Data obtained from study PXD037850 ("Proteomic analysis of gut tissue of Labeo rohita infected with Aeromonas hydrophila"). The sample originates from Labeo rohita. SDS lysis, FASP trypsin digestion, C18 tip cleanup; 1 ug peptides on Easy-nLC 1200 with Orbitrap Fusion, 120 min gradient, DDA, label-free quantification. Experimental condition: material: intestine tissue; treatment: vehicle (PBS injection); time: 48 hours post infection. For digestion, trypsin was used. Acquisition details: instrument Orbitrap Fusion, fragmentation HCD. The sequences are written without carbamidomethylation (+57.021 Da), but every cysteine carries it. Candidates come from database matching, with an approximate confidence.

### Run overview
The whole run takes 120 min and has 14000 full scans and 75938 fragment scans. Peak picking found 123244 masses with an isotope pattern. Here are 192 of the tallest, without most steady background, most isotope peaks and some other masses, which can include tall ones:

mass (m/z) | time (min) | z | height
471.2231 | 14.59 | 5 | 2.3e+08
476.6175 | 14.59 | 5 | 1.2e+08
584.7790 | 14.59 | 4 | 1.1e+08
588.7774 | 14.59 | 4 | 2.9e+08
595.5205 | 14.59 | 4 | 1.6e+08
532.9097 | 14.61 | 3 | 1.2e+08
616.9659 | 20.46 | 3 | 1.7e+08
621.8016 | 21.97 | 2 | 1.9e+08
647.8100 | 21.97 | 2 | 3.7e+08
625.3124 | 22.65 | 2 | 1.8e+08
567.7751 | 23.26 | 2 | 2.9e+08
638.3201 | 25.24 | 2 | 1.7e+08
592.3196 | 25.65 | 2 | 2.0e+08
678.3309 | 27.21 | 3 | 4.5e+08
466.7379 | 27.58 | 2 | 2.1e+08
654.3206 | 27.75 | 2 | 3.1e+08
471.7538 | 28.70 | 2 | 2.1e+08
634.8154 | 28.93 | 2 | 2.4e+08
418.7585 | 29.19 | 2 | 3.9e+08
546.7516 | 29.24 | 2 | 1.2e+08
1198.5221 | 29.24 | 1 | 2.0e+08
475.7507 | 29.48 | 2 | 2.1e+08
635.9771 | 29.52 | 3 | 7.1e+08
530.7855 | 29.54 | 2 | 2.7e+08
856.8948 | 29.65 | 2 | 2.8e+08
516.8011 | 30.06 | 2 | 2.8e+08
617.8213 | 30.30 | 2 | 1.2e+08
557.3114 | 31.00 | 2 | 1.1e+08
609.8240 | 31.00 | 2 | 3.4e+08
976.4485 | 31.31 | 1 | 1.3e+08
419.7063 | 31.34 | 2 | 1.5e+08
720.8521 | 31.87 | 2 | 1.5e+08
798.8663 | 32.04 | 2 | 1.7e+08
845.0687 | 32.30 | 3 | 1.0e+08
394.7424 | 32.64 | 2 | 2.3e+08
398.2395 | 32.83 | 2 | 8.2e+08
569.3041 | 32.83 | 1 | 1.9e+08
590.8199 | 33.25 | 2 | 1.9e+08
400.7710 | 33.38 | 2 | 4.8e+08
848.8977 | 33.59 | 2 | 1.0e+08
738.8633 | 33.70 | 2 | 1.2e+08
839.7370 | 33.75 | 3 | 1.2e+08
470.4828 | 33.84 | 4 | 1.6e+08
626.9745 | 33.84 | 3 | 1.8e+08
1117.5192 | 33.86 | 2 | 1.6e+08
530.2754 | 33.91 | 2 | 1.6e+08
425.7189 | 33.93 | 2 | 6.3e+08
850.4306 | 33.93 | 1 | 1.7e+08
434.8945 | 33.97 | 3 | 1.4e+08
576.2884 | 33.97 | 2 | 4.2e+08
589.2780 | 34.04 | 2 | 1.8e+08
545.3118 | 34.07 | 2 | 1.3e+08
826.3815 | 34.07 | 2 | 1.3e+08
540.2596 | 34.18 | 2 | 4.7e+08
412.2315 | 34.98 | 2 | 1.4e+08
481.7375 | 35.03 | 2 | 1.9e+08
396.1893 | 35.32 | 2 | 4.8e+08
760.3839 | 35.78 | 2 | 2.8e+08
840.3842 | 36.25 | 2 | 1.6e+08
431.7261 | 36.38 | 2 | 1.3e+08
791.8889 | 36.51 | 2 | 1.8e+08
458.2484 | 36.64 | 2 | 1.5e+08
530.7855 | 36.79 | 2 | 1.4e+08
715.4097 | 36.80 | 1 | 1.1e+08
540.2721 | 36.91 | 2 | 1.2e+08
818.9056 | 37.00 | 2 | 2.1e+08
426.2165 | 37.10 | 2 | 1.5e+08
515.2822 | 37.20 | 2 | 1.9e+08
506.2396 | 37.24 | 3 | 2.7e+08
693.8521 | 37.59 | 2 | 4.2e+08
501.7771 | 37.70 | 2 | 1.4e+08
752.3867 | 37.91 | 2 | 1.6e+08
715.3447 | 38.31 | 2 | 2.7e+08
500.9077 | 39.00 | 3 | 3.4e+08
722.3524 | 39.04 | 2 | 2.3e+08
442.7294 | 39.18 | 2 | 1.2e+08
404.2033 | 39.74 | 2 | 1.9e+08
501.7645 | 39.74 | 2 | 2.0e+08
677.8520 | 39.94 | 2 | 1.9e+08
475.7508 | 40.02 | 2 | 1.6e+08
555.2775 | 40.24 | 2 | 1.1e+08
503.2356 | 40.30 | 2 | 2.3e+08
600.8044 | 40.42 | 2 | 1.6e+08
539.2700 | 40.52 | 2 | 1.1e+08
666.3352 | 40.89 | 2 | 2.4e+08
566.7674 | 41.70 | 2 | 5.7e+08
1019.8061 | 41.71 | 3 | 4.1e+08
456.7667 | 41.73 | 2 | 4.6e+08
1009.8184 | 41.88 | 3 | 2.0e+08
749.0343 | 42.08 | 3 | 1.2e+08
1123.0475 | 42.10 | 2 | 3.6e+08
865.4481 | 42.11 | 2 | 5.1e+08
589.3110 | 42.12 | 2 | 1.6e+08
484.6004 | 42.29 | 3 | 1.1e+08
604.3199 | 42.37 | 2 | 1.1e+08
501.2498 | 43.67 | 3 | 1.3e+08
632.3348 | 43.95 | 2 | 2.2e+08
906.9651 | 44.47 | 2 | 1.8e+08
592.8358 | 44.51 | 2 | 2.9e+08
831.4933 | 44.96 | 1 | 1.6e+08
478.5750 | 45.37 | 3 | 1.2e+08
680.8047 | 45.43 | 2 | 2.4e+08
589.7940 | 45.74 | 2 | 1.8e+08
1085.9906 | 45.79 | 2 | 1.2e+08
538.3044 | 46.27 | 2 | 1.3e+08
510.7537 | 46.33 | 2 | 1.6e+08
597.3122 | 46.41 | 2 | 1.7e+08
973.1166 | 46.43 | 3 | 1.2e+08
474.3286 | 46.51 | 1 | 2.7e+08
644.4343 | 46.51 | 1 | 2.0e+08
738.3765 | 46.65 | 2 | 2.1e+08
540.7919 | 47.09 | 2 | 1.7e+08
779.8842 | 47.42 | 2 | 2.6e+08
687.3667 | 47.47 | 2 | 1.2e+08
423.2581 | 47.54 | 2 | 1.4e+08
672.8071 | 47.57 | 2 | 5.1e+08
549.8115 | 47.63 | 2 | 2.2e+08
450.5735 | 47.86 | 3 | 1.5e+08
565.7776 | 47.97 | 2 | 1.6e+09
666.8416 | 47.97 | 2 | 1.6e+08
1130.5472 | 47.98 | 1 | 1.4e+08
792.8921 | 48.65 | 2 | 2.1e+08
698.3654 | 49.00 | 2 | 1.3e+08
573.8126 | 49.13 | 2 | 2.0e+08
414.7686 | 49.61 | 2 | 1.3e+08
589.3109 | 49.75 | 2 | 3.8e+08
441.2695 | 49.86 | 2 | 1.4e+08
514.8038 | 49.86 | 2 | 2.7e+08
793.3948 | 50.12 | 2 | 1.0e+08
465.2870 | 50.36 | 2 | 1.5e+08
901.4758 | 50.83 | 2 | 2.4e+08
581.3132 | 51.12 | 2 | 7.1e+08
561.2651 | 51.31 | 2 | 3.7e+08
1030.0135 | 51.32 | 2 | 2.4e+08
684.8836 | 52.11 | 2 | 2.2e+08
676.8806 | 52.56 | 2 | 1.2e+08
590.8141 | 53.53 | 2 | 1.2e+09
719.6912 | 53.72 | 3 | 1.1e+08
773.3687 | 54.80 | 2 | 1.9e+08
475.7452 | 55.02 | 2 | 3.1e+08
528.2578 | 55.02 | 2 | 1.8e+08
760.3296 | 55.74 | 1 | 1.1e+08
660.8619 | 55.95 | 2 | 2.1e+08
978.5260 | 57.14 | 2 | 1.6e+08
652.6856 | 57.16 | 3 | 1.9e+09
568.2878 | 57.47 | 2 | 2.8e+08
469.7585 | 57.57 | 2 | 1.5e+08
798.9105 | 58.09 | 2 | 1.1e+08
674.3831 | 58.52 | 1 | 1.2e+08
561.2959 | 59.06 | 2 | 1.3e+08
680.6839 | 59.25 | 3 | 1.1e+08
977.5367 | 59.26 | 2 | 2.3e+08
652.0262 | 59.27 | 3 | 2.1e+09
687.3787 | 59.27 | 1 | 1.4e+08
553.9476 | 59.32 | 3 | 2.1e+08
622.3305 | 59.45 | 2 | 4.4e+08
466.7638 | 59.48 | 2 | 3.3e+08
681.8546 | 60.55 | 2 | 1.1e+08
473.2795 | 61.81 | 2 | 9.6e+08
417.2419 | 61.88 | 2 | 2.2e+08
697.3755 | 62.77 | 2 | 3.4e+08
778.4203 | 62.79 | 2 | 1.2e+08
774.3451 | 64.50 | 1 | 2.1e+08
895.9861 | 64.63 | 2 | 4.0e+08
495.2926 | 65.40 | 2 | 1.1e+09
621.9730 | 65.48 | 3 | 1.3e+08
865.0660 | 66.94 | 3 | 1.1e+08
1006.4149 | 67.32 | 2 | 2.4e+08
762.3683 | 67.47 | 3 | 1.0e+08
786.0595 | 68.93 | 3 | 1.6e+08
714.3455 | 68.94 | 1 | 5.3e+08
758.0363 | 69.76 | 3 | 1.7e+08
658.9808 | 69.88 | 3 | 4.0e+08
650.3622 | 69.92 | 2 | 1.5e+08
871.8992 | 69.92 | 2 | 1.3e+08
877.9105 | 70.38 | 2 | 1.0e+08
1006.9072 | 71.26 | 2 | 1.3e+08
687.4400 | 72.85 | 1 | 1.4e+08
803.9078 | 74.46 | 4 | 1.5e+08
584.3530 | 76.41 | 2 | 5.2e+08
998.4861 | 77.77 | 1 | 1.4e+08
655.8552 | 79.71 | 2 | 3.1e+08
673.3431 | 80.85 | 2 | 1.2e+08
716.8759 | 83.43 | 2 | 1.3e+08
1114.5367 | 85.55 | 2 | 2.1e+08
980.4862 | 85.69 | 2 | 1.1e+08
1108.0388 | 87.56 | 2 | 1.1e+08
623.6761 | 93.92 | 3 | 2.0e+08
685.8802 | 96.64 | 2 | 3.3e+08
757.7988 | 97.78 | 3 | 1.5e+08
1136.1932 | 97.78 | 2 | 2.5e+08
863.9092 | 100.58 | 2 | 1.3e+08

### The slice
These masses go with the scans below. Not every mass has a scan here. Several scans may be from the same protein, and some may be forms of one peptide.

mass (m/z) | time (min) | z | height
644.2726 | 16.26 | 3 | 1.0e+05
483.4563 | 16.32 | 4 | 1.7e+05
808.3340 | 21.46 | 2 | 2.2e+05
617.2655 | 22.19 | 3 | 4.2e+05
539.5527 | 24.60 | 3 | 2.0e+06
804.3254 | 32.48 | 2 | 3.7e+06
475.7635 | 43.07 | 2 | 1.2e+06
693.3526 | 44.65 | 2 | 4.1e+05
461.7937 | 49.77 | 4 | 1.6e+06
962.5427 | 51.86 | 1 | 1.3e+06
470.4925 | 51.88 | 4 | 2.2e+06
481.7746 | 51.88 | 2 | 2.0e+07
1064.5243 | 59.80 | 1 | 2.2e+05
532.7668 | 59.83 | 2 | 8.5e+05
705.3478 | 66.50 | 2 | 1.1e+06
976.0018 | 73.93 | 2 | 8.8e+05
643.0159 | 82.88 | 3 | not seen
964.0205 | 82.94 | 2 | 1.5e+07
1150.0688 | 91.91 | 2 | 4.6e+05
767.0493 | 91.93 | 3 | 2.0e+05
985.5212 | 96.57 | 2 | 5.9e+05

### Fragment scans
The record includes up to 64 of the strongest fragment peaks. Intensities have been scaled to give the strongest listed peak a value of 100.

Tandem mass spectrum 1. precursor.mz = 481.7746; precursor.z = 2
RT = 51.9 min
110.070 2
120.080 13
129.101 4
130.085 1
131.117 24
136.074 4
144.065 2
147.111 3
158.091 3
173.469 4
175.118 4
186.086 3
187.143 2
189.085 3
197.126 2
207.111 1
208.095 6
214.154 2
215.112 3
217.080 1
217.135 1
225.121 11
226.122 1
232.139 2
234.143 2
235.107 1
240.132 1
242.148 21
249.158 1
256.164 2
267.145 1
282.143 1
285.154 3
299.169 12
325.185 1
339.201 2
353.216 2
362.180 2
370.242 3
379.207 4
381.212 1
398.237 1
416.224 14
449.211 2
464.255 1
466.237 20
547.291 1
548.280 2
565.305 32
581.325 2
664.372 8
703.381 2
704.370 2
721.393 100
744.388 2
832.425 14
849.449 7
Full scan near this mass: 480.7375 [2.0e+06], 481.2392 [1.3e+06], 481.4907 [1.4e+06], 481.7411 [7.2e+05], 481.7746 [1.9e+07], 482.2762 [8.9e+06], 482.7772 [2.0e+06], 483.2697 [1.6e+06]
Top candidate: LQGVVSFGR
Confidence in the match: confident, 99%
Interpreted peaks: y7 721.393, y5 565.305, b2 242.148, y4 466.237, y8-H2O++ 416.224, y8-NH3 832.425, immonium F 120.080, b3 299.169, b2-NH3 225.121, y6 664.372, y8 849.449, y3 379.207, y1 175.118, a4 370.242, int. QGV 285.154, y2-NH3 215.112, y1-NH3 158.091, int. QG 186.086, y4-NH3 449.211, y7-NH3 704.370, y3-NH3 362.180, y2 232.139, a2 214.154, y7-H2O 703.381, int. GVV 256.164, y5-NH3 548.280, b4 398.237, b2-NH3 isotope 226.122, b4-NH3 381.212, b3-NH3 282.143, int. SF-CO 207.111, y5-H2O 547.291, int. SF 235.107

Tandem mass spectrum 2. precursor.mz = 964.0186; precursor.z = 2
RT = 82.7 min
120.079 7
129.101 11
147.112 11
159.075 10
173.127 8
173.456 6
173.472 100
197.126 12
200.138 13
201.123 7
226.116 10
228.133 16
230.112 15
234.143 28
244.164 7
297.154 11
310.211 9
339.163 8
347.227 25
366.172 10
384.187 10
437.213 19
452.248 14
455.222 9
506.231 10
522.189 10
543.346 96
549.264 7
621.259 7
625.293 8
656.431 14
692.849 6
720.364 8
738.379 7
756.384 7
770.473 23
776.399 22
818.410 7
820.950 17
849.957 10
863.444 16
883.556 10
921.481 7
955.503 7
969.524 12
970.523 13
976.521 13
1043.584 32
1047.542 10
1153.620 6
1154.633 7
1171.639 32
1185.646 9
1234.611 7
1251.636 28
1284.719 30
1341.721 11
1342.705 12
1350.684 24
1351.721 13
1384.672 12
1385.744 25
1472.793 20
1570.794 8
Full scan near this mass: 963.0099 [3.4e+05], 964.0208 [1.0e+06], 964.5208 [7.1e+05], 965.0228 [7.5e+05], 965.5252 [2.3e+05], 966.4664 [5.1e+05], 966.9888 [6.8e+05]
Top candidate: TGAGPASTLQCLNLPVLSK
Confidence in the match: confident, 99%
Interpreted peaks: y5 543.346, y9 1043.584, y10 1171.639, y11 1284.719, y2 234.143, y3 347.227, y7 770.473, y13 1472.793, b6-H2O 437.213, y15++ 820.950, int. LN 228.133, b3 230.112, y6 656.431, int. LN-CO 200.138, int. PV 197.126, b14 1384.672, y1 147.112, int. AGPA 297.154, y1-H2O 129.101, b5 384.187, b5-H2O 366.172, b2 159.075, int. AGP 226.116, y8 883.556, b6 455.222, int. LPV 310.211, int. LS-CO 173.127, b8-H2O 625.293, p-NH3++ 955.503, y10-H2O isotope 1154.633, int. LS 201.123, b9 756.384, b9-H2O 738.379, y10-H2O 1153.620

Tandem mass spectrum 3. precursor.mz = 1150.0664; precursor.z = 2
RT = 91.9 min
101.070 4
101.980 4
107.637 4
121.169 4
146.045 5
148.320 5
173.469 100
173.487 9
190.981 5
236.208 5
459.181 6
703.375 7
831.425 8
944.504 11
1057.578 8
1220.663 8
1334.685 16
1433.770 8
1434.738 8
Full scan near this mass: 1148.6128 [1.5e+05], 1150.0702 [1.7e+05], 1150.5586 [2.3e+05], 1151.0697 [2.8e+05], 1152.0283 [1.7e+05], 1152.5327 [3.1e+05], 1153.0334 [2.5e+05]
Top candidate: SGQGSSQSFVNYLLQANLTER
Confidence in the match: probable, 90%
Interpreted peaks: y11 1334.685, y8 944.504, y10 1220.663, y7 831.425, y12 1433.770, y9 1057.578, y6 703.375, immonium Q 101.070

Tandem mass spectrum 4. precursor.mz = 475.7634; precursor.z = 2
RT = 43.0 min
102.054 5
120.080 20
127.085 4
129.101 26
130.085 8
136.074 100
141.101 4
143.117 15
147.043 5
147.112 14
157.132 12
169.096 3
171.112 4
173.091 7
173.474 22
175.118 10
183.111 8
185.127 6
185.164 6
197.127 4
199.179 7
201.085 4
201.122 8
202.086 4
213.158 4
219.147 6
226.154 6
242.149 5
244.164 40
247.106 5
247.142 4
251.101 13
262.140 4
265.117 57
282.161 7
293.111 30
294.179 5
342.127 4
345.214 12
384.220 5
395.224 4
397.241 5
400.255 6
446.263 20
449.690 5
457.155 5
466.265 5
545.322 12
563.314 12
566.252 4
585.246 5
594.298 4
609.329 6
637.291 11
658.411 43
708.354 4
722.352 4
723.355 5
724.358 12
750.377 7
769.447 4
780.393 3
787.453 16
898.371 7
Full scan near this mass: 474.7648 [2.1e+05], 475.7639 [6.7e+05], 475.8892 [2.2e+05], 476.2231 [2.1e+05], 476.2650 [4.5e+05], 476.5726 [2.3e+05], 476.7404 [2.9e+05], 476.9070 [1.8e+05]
Top candidate: YELVTTPK
Confidence in the match: confident, 99%
Interpreted peaks: immonium Y 136.074, a2 265.117, y6 658.411, y2 244.164, b2 293.111, y1-H2O 129.101, y4 446.263, y7 787.453, y1 147.112, y5 545.322, y3 345.214, int. VT 201.122, int. VT-H2O 183.111, y1-NH3 130.085, y2-H2O 226.154, int. LV-CO 185.164, immonium E 102.054, y7-H2O 769.447, int. LV 213.158

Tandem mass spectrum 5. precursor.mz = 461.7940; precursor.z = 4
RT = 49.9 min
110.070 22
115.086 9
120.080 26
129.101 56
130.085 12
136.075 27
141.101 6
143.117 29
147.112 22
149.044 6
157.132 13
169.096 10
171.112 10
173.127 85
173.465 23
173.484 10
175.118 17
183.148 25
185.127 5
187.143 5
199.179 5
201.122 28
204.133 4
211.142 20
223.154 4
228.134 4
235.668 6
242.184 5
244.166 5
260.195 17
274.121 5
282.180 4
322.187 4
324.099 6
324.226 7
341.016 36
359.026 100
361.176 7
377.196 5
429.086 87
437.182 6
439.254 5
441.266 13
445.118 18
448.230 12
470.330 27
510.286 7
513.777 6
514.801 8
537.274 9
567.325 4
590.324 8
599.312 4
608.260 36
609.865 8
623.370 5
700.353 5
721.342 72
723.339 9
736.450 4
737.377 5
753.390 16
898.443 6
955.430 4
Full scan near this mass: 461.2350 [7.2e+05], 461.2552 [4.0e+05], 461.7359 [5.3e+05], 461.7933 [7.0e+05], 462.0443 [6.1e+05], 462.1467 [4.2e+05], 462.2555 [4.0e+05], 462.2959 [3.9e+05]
Top candidate: KPAILNHYVKPIPLIK
Confidence in the match: probable, 90%
Interpreted peaks: y1-H2O 129.101, y4 470.330, immonium Y 136.075, immonium H 110.070, y1 147.112, y2 260.195, y11+++ 441.266, y1-NH3 130.085, b9-NH3++ 510.286, y4++ 235.668, y3++ 187.143, y2-H2O 242.184

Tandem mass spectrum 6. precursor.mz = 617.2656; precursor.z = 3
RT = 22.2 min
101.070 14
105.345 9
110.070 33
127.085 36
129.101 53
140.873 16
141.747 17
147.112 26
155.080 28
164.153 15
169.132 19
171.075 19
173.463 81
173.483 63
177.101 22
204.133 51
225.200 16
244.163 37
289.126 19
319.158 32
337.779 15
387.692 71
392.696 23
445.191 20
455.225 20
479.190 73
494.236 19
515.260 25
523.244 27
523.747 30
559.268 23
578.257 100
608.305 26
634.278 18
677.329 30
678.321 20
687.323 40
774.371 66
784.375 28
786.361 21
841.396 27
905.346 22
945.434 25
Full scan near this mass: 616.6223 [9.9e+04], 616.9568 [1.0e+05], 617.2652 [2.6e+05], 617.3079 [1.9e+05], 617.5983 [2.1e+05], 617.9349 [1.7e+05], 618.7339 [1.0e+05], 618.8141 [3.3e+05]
Top candidate: GGKDSCQGDGGGPVVCN(+0.98)GK
Confidence in the match: probable, 90%
Interpreted peaks: y5 578.257, y4 479.190, y7++ 387.692, y7 774.371, y1-H2O 129.101, y2 204.133, y3 319.158, y6 677.329, y1 147.112, y10 945.434, b9 905.346, b4-NH3++ 171.075, immonium Q 101.070

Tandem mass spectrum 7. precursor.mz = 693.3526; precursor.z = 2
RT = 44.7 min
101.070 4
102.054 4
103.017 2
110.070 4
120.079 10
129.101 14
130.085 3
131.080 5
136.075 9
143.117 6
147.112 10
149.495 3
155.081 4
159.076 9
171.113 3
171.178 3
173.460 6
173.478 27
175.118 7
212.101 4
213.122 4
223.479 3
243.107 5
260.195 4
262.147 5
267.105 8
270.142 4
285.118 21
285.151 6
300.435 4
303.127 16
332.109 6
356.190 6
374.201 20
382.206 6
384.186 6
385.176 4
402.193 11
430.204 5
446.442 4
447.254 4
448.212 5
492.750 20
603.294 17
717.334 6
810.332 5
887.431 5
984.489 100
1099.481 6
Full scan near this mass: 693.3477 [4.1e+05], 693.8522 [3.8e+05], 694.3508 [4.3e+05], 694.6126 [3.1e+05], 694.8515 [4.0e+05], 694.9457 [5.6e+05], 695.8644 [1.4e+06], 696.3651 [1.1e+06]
Top candidate: SASGVPGLNPTEEK
Confidence in the match: confident, 99%
Interpreted peaks: y9 984.489, b4-H2O 285.118, a5 374.201, y9++ 492.750, y5 603.294, b4 303.127, y1-H2O 129.101, b5 402.193, y1 147.112, b2 159.076, y6 717.334, int. GL-CO 143.117, int. PGLN 382.206, b5-H2O 384.186, int. GLN 285.151, y8 887.431, a2 131.080, int. NP 212.101, int. PG 155.081, immonium E 102.054, int. GL 171.113, y1-NH3 130.085

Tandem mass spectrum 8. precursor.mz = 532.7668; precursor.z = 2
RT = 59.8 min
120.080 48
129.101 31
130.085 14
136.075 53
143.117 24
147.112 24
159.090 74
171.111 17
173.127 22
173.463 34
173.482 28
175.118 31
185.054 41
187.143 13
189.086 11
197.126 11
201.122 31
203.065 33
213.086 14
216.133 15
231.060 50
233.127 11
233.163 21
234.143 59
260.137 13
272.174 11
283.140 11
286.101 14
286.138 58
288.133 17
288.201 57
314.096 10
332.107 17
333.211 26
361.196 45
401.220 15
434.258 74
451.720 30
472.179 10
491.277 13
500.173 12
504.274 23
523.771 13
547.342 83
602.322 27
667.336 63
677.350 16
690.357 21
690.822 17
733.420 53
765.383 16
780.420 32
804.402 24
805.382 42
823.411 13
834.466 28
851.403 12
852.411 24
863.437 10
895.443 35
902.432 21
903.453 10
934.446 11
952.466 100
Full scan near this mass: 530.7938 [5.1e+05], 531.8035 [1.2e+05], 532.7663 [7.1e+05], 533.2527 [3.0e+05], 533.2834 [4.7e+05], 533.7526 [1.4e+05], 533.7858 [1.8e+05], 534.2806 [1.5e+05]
Top candidate: DDTWITVSK
Confidence in the match: confident, 99%
Interpreted peaks: y5 547.342, y4 434.258, immonium W 159.090, y2 234.143, y6 733.420, b2 231.060, a2 203.065, y1-H2O 129.101, y7 834.466, y3 333.211, y1 147.112, b3 332.107, y2-H2O 216.133, y1-NH3 130.085, b4-H2O 500.173, b3-H2O 314.096
Probably mixed in: IGDLYTDLR [z=2] - b2 171.111, y1 175.118, b3 286.138, y2 288.201, y4 504.274, y5 667.336, y6 780.420, y7 895.443, y8 952.466

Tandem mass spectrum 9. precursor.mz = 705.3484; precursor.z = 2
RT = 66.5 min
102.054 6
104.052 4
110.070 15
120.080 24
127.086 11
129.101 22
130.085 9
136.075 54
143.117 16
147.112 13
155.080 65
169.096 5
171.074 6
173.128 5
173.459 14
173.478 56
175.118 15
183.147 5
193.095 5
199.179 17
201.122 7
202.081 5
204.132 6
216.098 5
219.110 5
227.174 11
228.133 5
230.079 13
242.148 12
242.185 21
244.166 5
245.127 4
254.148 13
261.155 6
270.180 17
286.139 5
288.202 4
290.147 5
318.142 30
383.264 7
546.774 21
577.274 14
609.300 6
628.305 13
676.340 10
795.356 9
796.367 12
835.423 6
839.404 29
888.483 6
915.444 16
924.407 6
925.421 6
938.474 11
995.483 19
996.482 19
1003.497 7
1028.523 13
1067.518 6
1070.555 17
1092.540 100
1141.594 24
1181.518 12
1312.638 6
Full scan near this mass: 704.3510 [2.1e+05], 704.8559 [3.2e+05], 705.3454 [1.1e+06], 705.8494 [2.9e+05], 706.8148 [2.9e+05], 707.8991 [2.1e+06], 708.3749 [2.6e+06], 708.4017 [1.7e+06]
Top candidate: PGYPGVYVELCR
Confidence in the match: confident, 99%
Interpreted peaks: y9 1092.540, b2 155.080, immonium Y 136.075, b3 318.142, y6 839.404, y9++ 546.774, y8 isotope 996.482, y8 995.483, y1 175.118, y4 577.274, y10++ 628.305, int. PGV 254.148, y7 938.474, a2 127.086, y5 676.340, y11 1312.638, immonium E 102.054, a3 290.147

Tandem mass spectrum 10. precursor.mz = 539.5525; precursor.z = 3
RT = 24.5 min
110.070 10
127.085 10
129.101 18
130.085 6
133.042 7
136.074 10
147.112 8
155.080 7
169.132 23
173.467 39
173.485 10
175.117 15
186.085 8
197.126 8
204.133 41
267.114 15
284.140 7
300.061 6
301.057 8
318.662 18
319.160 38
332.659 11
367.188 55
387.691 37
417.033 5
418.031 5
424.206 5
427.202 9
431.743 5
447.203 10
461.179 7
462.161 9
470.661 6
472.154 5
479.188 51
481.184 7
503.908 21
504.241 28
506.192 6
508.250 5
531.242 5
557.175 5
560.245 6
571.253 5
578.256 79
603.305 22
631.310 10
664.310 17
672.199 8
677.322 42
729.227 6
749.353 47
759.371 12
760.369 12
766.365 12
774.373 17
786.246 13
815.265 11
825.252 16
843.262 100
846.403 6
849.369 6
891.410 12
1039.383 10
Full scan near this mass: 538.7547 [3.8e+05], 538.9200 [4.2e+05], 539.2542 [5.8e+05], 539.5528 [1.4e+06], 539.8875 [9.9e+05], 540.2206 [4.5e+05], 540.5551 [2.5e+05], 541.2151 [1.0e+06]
Top candidate: DSCHGDGGGPVVCN(+0.98)GK
Confidence in the match: confident, 99%
Interpreted peaks: b9 843.262, y5 578.256, y4 479.188, y6 677.322, y2 204.133, y3 319.160, y7++ 387.691, int. PV-CO 169.132, y1-H2O 129.101, y7 774.373, b9-H2O 825.252, b8 786.246, a9 815.265, int. GP-CO 127.085, b11 1039.383, immonium H 110.070, y4-NH3 462.161, int. PV 197.126, y1 147.112, b6 672.199, immonium C(cam) 133.042, y4-H2O 461.179, int. GP 155.080, y1-NH3 130.085, b7 729.227, b10++ 470.661, b5 557.175, int. PVVCN(+0.98) 571.253

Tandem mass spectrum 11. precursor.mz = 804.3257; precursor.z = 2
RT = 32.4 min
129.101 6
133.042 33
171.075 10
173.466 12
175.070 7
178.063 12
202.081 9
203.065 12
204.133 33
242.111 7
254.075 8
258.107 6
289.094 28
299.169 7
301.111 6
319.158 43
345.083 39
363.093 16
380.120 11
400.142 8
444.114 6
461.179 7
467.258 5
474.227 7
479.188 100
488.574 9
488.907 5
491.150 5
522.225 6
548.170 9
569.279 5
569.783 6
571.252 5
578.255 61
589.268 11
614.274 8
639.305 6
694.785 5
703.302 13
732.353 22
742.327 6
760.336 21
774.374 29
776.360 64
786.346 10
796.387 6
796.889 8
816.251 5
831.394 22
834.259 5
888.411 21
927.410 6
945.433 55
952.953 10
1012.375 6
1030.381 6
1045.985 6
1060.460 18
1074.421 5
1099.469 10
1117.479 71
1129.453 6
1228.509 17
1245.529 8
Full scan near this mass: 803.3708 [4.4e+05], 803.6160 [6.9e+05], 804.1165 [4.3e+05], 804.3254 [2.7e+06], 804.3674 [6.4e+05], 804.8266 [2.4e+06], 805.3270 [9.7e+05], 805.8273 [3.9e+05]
Relative to scan 6, the neutral mass is about 242.14 Da lighter. The peaks in common include that scan's y2, y3, y4, y5, y7 and y10.
Top candidate: DSCQGDGGGPVVCN(+0.98)GK
Confidence in the match: confident, 99%
Interpreted peaks: y4 479.188, y12 1117.479, y5 578.255, y10 945.433, y3 319.158, b3-H2O 345.083, immonium C(cam) 133.042, y2 204.133, y7 774.374, int. CQ 289.094, y8 831.394, y9 888.411, y11 1060.460, y13-NH3 1228.509, b3 363.093, b2 203.065, y12-H2O 1099.469, b5 548.170, y13-H2O++ 614.274, y13 1245.529, y4-H2O 461.179, a2 175.070, b11-H2O 1012.375, b11 1030.381, y1-H2O 129.101, int. QGD 301.111, b12 1129.453, y11-NH3++ 522.225, b9 834.259, b9-H2O 816.251, int. PVVCN(+0.98) 571.252, b4 491.150

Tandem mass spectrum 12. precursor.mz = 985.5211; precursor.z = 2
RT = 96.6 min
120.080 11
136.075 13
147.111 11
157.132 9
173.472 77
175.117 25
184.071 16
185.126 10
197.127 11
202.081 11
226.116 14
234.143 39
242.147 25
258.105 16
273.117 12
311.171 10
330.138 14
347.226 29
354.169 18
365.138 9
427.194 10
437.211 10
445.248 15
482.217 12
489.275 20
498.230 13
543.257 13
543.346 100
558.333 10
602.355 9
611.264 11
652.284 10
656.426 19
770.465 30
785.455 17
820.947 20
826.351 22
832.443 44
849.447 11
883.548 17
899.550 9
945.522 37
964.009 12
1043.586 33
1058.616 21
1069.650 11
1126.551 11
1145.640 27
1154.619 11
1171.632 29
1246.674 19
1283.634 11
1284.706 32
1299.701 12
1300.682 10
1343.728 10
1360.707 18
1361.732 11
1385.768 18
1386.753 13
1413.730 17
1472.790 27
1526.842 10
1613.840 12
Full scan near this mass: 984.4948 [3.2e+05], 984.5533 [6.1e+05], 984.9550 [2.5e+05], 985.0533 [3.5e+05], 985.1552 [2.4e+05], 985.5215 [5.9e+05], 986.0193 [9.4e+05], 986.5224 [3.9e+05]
Against scan 2, the neutral mass is about 43.01 Da heavier. Shared peaks include that scan's y6, y7, y8, y9, y10, y11, y13 and y15++. Moved by the same mass: scan 2's b2 to 202.081, b3 to 273.117, b5 to 427.194, b6 to 498.230.
Top candidate: (+43.01)-TGAGPASTLQCLNLPVLSK
Confidence in the match: probable, 85%
Interpreted peaks: y5 543.346, y2 234.143, y9 1043.586, y11 1284.706, y7 770.465, y3 347.226, y10 1171.632, y13 1472.790, y15++ 820.947, y6 656.426, y12 1385.768, y8 883.548, b2-H2O 184.071, b4 330.138, int. AGP 226.116, b6 498.230, b3 273.117, b2 202.081, y1 147.111, y16++ 849.447, y10-NH3 1154.619, b5 427.194

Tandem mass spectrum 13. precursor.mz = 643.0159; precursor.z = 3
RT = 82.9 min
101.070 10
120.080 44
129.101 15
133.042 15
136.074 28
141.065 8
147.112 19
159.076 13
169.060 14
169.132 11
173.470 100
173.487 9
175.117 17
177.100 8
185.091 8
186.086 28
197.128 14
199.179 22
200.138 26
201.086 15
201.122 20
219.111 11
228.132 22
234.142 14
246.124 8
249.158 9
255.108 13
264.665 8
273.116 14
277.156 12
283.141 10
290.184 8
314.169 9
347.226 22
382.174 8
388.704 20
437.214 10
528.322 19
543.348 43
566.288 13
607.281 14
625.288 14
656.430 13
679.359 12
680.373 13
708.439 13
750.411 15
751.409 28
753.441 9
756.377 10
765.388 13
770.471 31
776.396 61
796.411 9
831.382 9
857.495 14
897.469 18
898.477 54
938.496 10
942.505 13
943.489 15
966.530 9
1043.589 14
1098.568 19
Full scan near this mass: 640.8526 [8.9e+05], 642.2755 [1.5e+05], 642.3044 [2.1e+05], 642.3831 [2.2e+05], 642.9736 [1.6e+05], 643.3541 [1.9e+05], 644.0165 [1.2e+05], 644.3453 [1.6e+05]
The same neutral mass as scan 2, at another charge and at about the same time. Recurring here: scan 2's b9, y1, y2, y3, y5, y6, y7 and y9.
Top candidate: TGAGPASTLQCLNLPVLSK
Confidence in the match: confident, 99%
Interpreted peaks: y5 543.348, y7 770.471, y3 347.226, y1 147.112, y1-H2O 129.101, immonium C(cam) 133.042, y2 234.142, b8-H2O 625.288, y9 1043.589, y6 656.430, b2 159.076, b9 756.377, b6-H2O 437.214, immonium Q 101.070, y7-NH3 753.441, b2-H2O 141.065

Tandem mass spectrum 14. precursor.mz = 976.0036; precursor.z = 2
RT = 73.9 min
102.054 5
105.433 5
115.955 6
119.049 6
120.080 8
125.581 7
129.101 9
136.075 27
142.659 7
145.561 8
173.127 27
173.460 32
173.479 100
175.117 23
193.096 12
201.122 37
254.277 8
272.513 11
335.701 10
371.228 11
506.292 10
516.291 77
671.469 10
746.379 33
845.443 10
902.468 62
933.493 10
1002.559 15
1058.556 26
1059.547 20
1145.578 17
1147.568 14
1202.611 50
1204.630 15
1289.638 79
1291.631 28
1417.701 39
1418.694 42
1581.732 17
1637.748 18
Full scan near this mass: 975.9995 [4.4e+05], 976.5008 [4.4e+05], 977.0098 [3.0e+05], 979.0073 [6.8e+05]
Top candidate: SLLGYQSGSGVGVTEPMIR
Confidence in the match: confident, 99%
Interpreted peaks: y13 1289.638, y4 516.291, y8 902.468, y12 1202.611, y14 isotope 1418.694, y14 1417.701, b2 201.122, y6 746.379, a2 173.127, immonium Y 136.075, y10 1058.556, y1 175.117, y11 1145.578, b4 371.228, y7 845.443, immonium E 102.054

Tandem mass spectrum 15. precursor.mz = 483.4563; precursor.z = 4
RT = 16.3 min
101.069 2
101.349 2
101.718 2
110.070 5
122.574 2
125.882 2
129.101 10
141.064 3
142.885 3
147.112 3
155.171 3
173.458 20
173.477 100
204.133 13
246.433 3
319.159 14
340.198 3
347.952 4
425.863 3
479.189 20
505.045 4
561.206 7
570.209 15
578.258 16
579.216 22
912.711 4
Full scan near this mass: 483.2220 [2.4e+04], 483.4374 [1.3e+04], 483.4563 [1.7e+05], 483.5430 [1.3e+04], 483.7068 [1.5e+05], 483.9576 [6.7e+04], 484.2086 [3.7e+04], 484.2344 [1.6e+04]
Against scan 10, this peptide measures about 314.16 Da heavier. Recurring here: scan 10's y1, y2, y3, y4 and y5.
Top candidate: EGKDSCHGDGGGPVVCN(+0.98)GK
Confidence in the match: probable, 90%
Interpreted peaks: b12++ 579.216, y4 479.189, y5 578.258, b12-H2O++ 570.209, y3 319.159, y2 204.133, y1-H2O 129.101, immonium H 110.070, y1 147.112

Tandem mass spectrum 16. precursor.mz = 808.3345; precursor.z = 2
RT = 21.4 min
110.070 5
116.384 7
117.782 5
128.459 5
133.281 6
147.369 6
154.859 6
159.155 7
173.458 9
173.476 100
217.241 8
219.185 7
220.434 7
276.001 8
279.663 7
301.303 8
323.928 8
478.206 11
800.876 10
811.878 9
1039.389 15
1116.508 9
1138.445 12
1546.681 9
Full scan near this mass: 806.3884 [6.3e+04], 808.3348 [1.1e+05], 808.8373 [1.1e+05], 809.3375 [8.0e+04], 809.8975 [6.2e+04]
Top candidate: DSCHGDGGGPVVCNGK
Confidence in the match: possible, 60%
Interpreted peaks: b11 1039.389, b12 1138.445, y4 478.206, y12 1116.508, immonium H 110.070

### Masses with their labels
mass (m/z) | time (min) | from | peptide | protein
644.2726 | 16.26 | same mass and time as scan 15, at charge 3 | EGKDSCHGDGGGPVVCN(+0.98)GK | trypsin (A0A498N0A5)
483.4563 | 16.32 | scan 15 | EGKDSCHGDGGGPVVCN(+0.98)GK | trypsin (A0A498N0A5)
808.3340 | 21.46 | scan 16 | DSCHGDGGGPVVCNGK (uncertain) | trypsin (A0A498N0A5), if the peptide is right
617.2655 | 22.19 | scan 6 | GGKDSCQGDGGGPVVCN(+0.98)GK | a variant or close relative of trypsin (A0A498N0A5)
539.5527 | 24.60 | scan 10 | DSCHGDGGGPVVCN(+0.98)GK | trypsin (A0A498N0A5)
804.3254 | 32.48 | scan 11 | DSCQGDGGGPVVCN(+0.98)GK | a variant or close relative of trypsin (A0A498N0A5)
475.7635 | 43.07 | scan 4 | YELVTTPK | Cytochrome P450 20A1 (A0ABQ8MLR0)
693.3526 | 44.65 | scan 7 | SASGVPGLNPTEEK | Cytochrome P450 20A1 (A0ABQ8MLR0)
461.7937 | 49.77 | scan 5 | KPAILNHYVKPIPLIK | trypsin (A0A498N0A5)
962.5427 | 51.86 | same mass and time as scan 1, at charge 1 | LQGVVSFGR | trypsin (A0A498N0A5)
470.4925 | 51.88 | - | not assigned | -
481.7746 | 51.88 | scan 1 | LQGVVSFGR | trypsin (A0A498N0A5)
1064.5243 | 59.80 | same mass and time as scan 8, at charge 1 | DDTWITVSK | a variant or close relative of Cytochrome P450 20A1 (A0ABQ8MLR0)
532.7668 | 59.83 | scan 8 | DDTWITVSK | a variant or close relative of Cytochrome P450 20A1 (A0ABQ8MLR0)
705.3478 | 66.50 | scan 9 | PGYPGVYVELCR | trypsin (A0A498N0A5)
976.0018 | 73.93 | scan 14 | SLLGYQSGSGVGVTEPMIR | Cytochrome P450 20A1 (A0ABQ8MLR0)
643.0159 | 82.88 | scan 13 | TGAGPASTLQCLNLPVLSK | trypsin (A0A498N0A5)
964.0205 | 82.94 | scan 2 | TGAGPASTLQCLNLPVLSK | trypsin (A0A498N0A5)
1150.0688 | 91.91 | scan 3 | SGQGSSQSFVNYLLQANLTER | Cytochrome P450 20A1 (A0ABQ8MLR0)
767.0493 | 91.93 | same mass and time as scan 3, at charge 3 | SGQGSSQSFVNYLLQANLTER | Cytochrome P450 20A1 (A0ABQ8MLR0)
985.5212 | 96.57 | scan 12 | (+43.01)-TGAGPASTLQCLNLPVLSK | trypsin (A0A498N0A5)

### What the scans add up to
- Scans 1, 2, 5, 6, 9, 10, 11, 12, 13 and 15: 8 peptides of trypsin (ROHU_021652, A0A498N0A5) or of its close relatives. Scan 16 may belong here too.
- Scans 3, 4, 7, 8 and 14: 5 peptides of Cytochrome P450 20A1 (H4Q32_011809, A0ABQ8MLR0) or of its close relatives.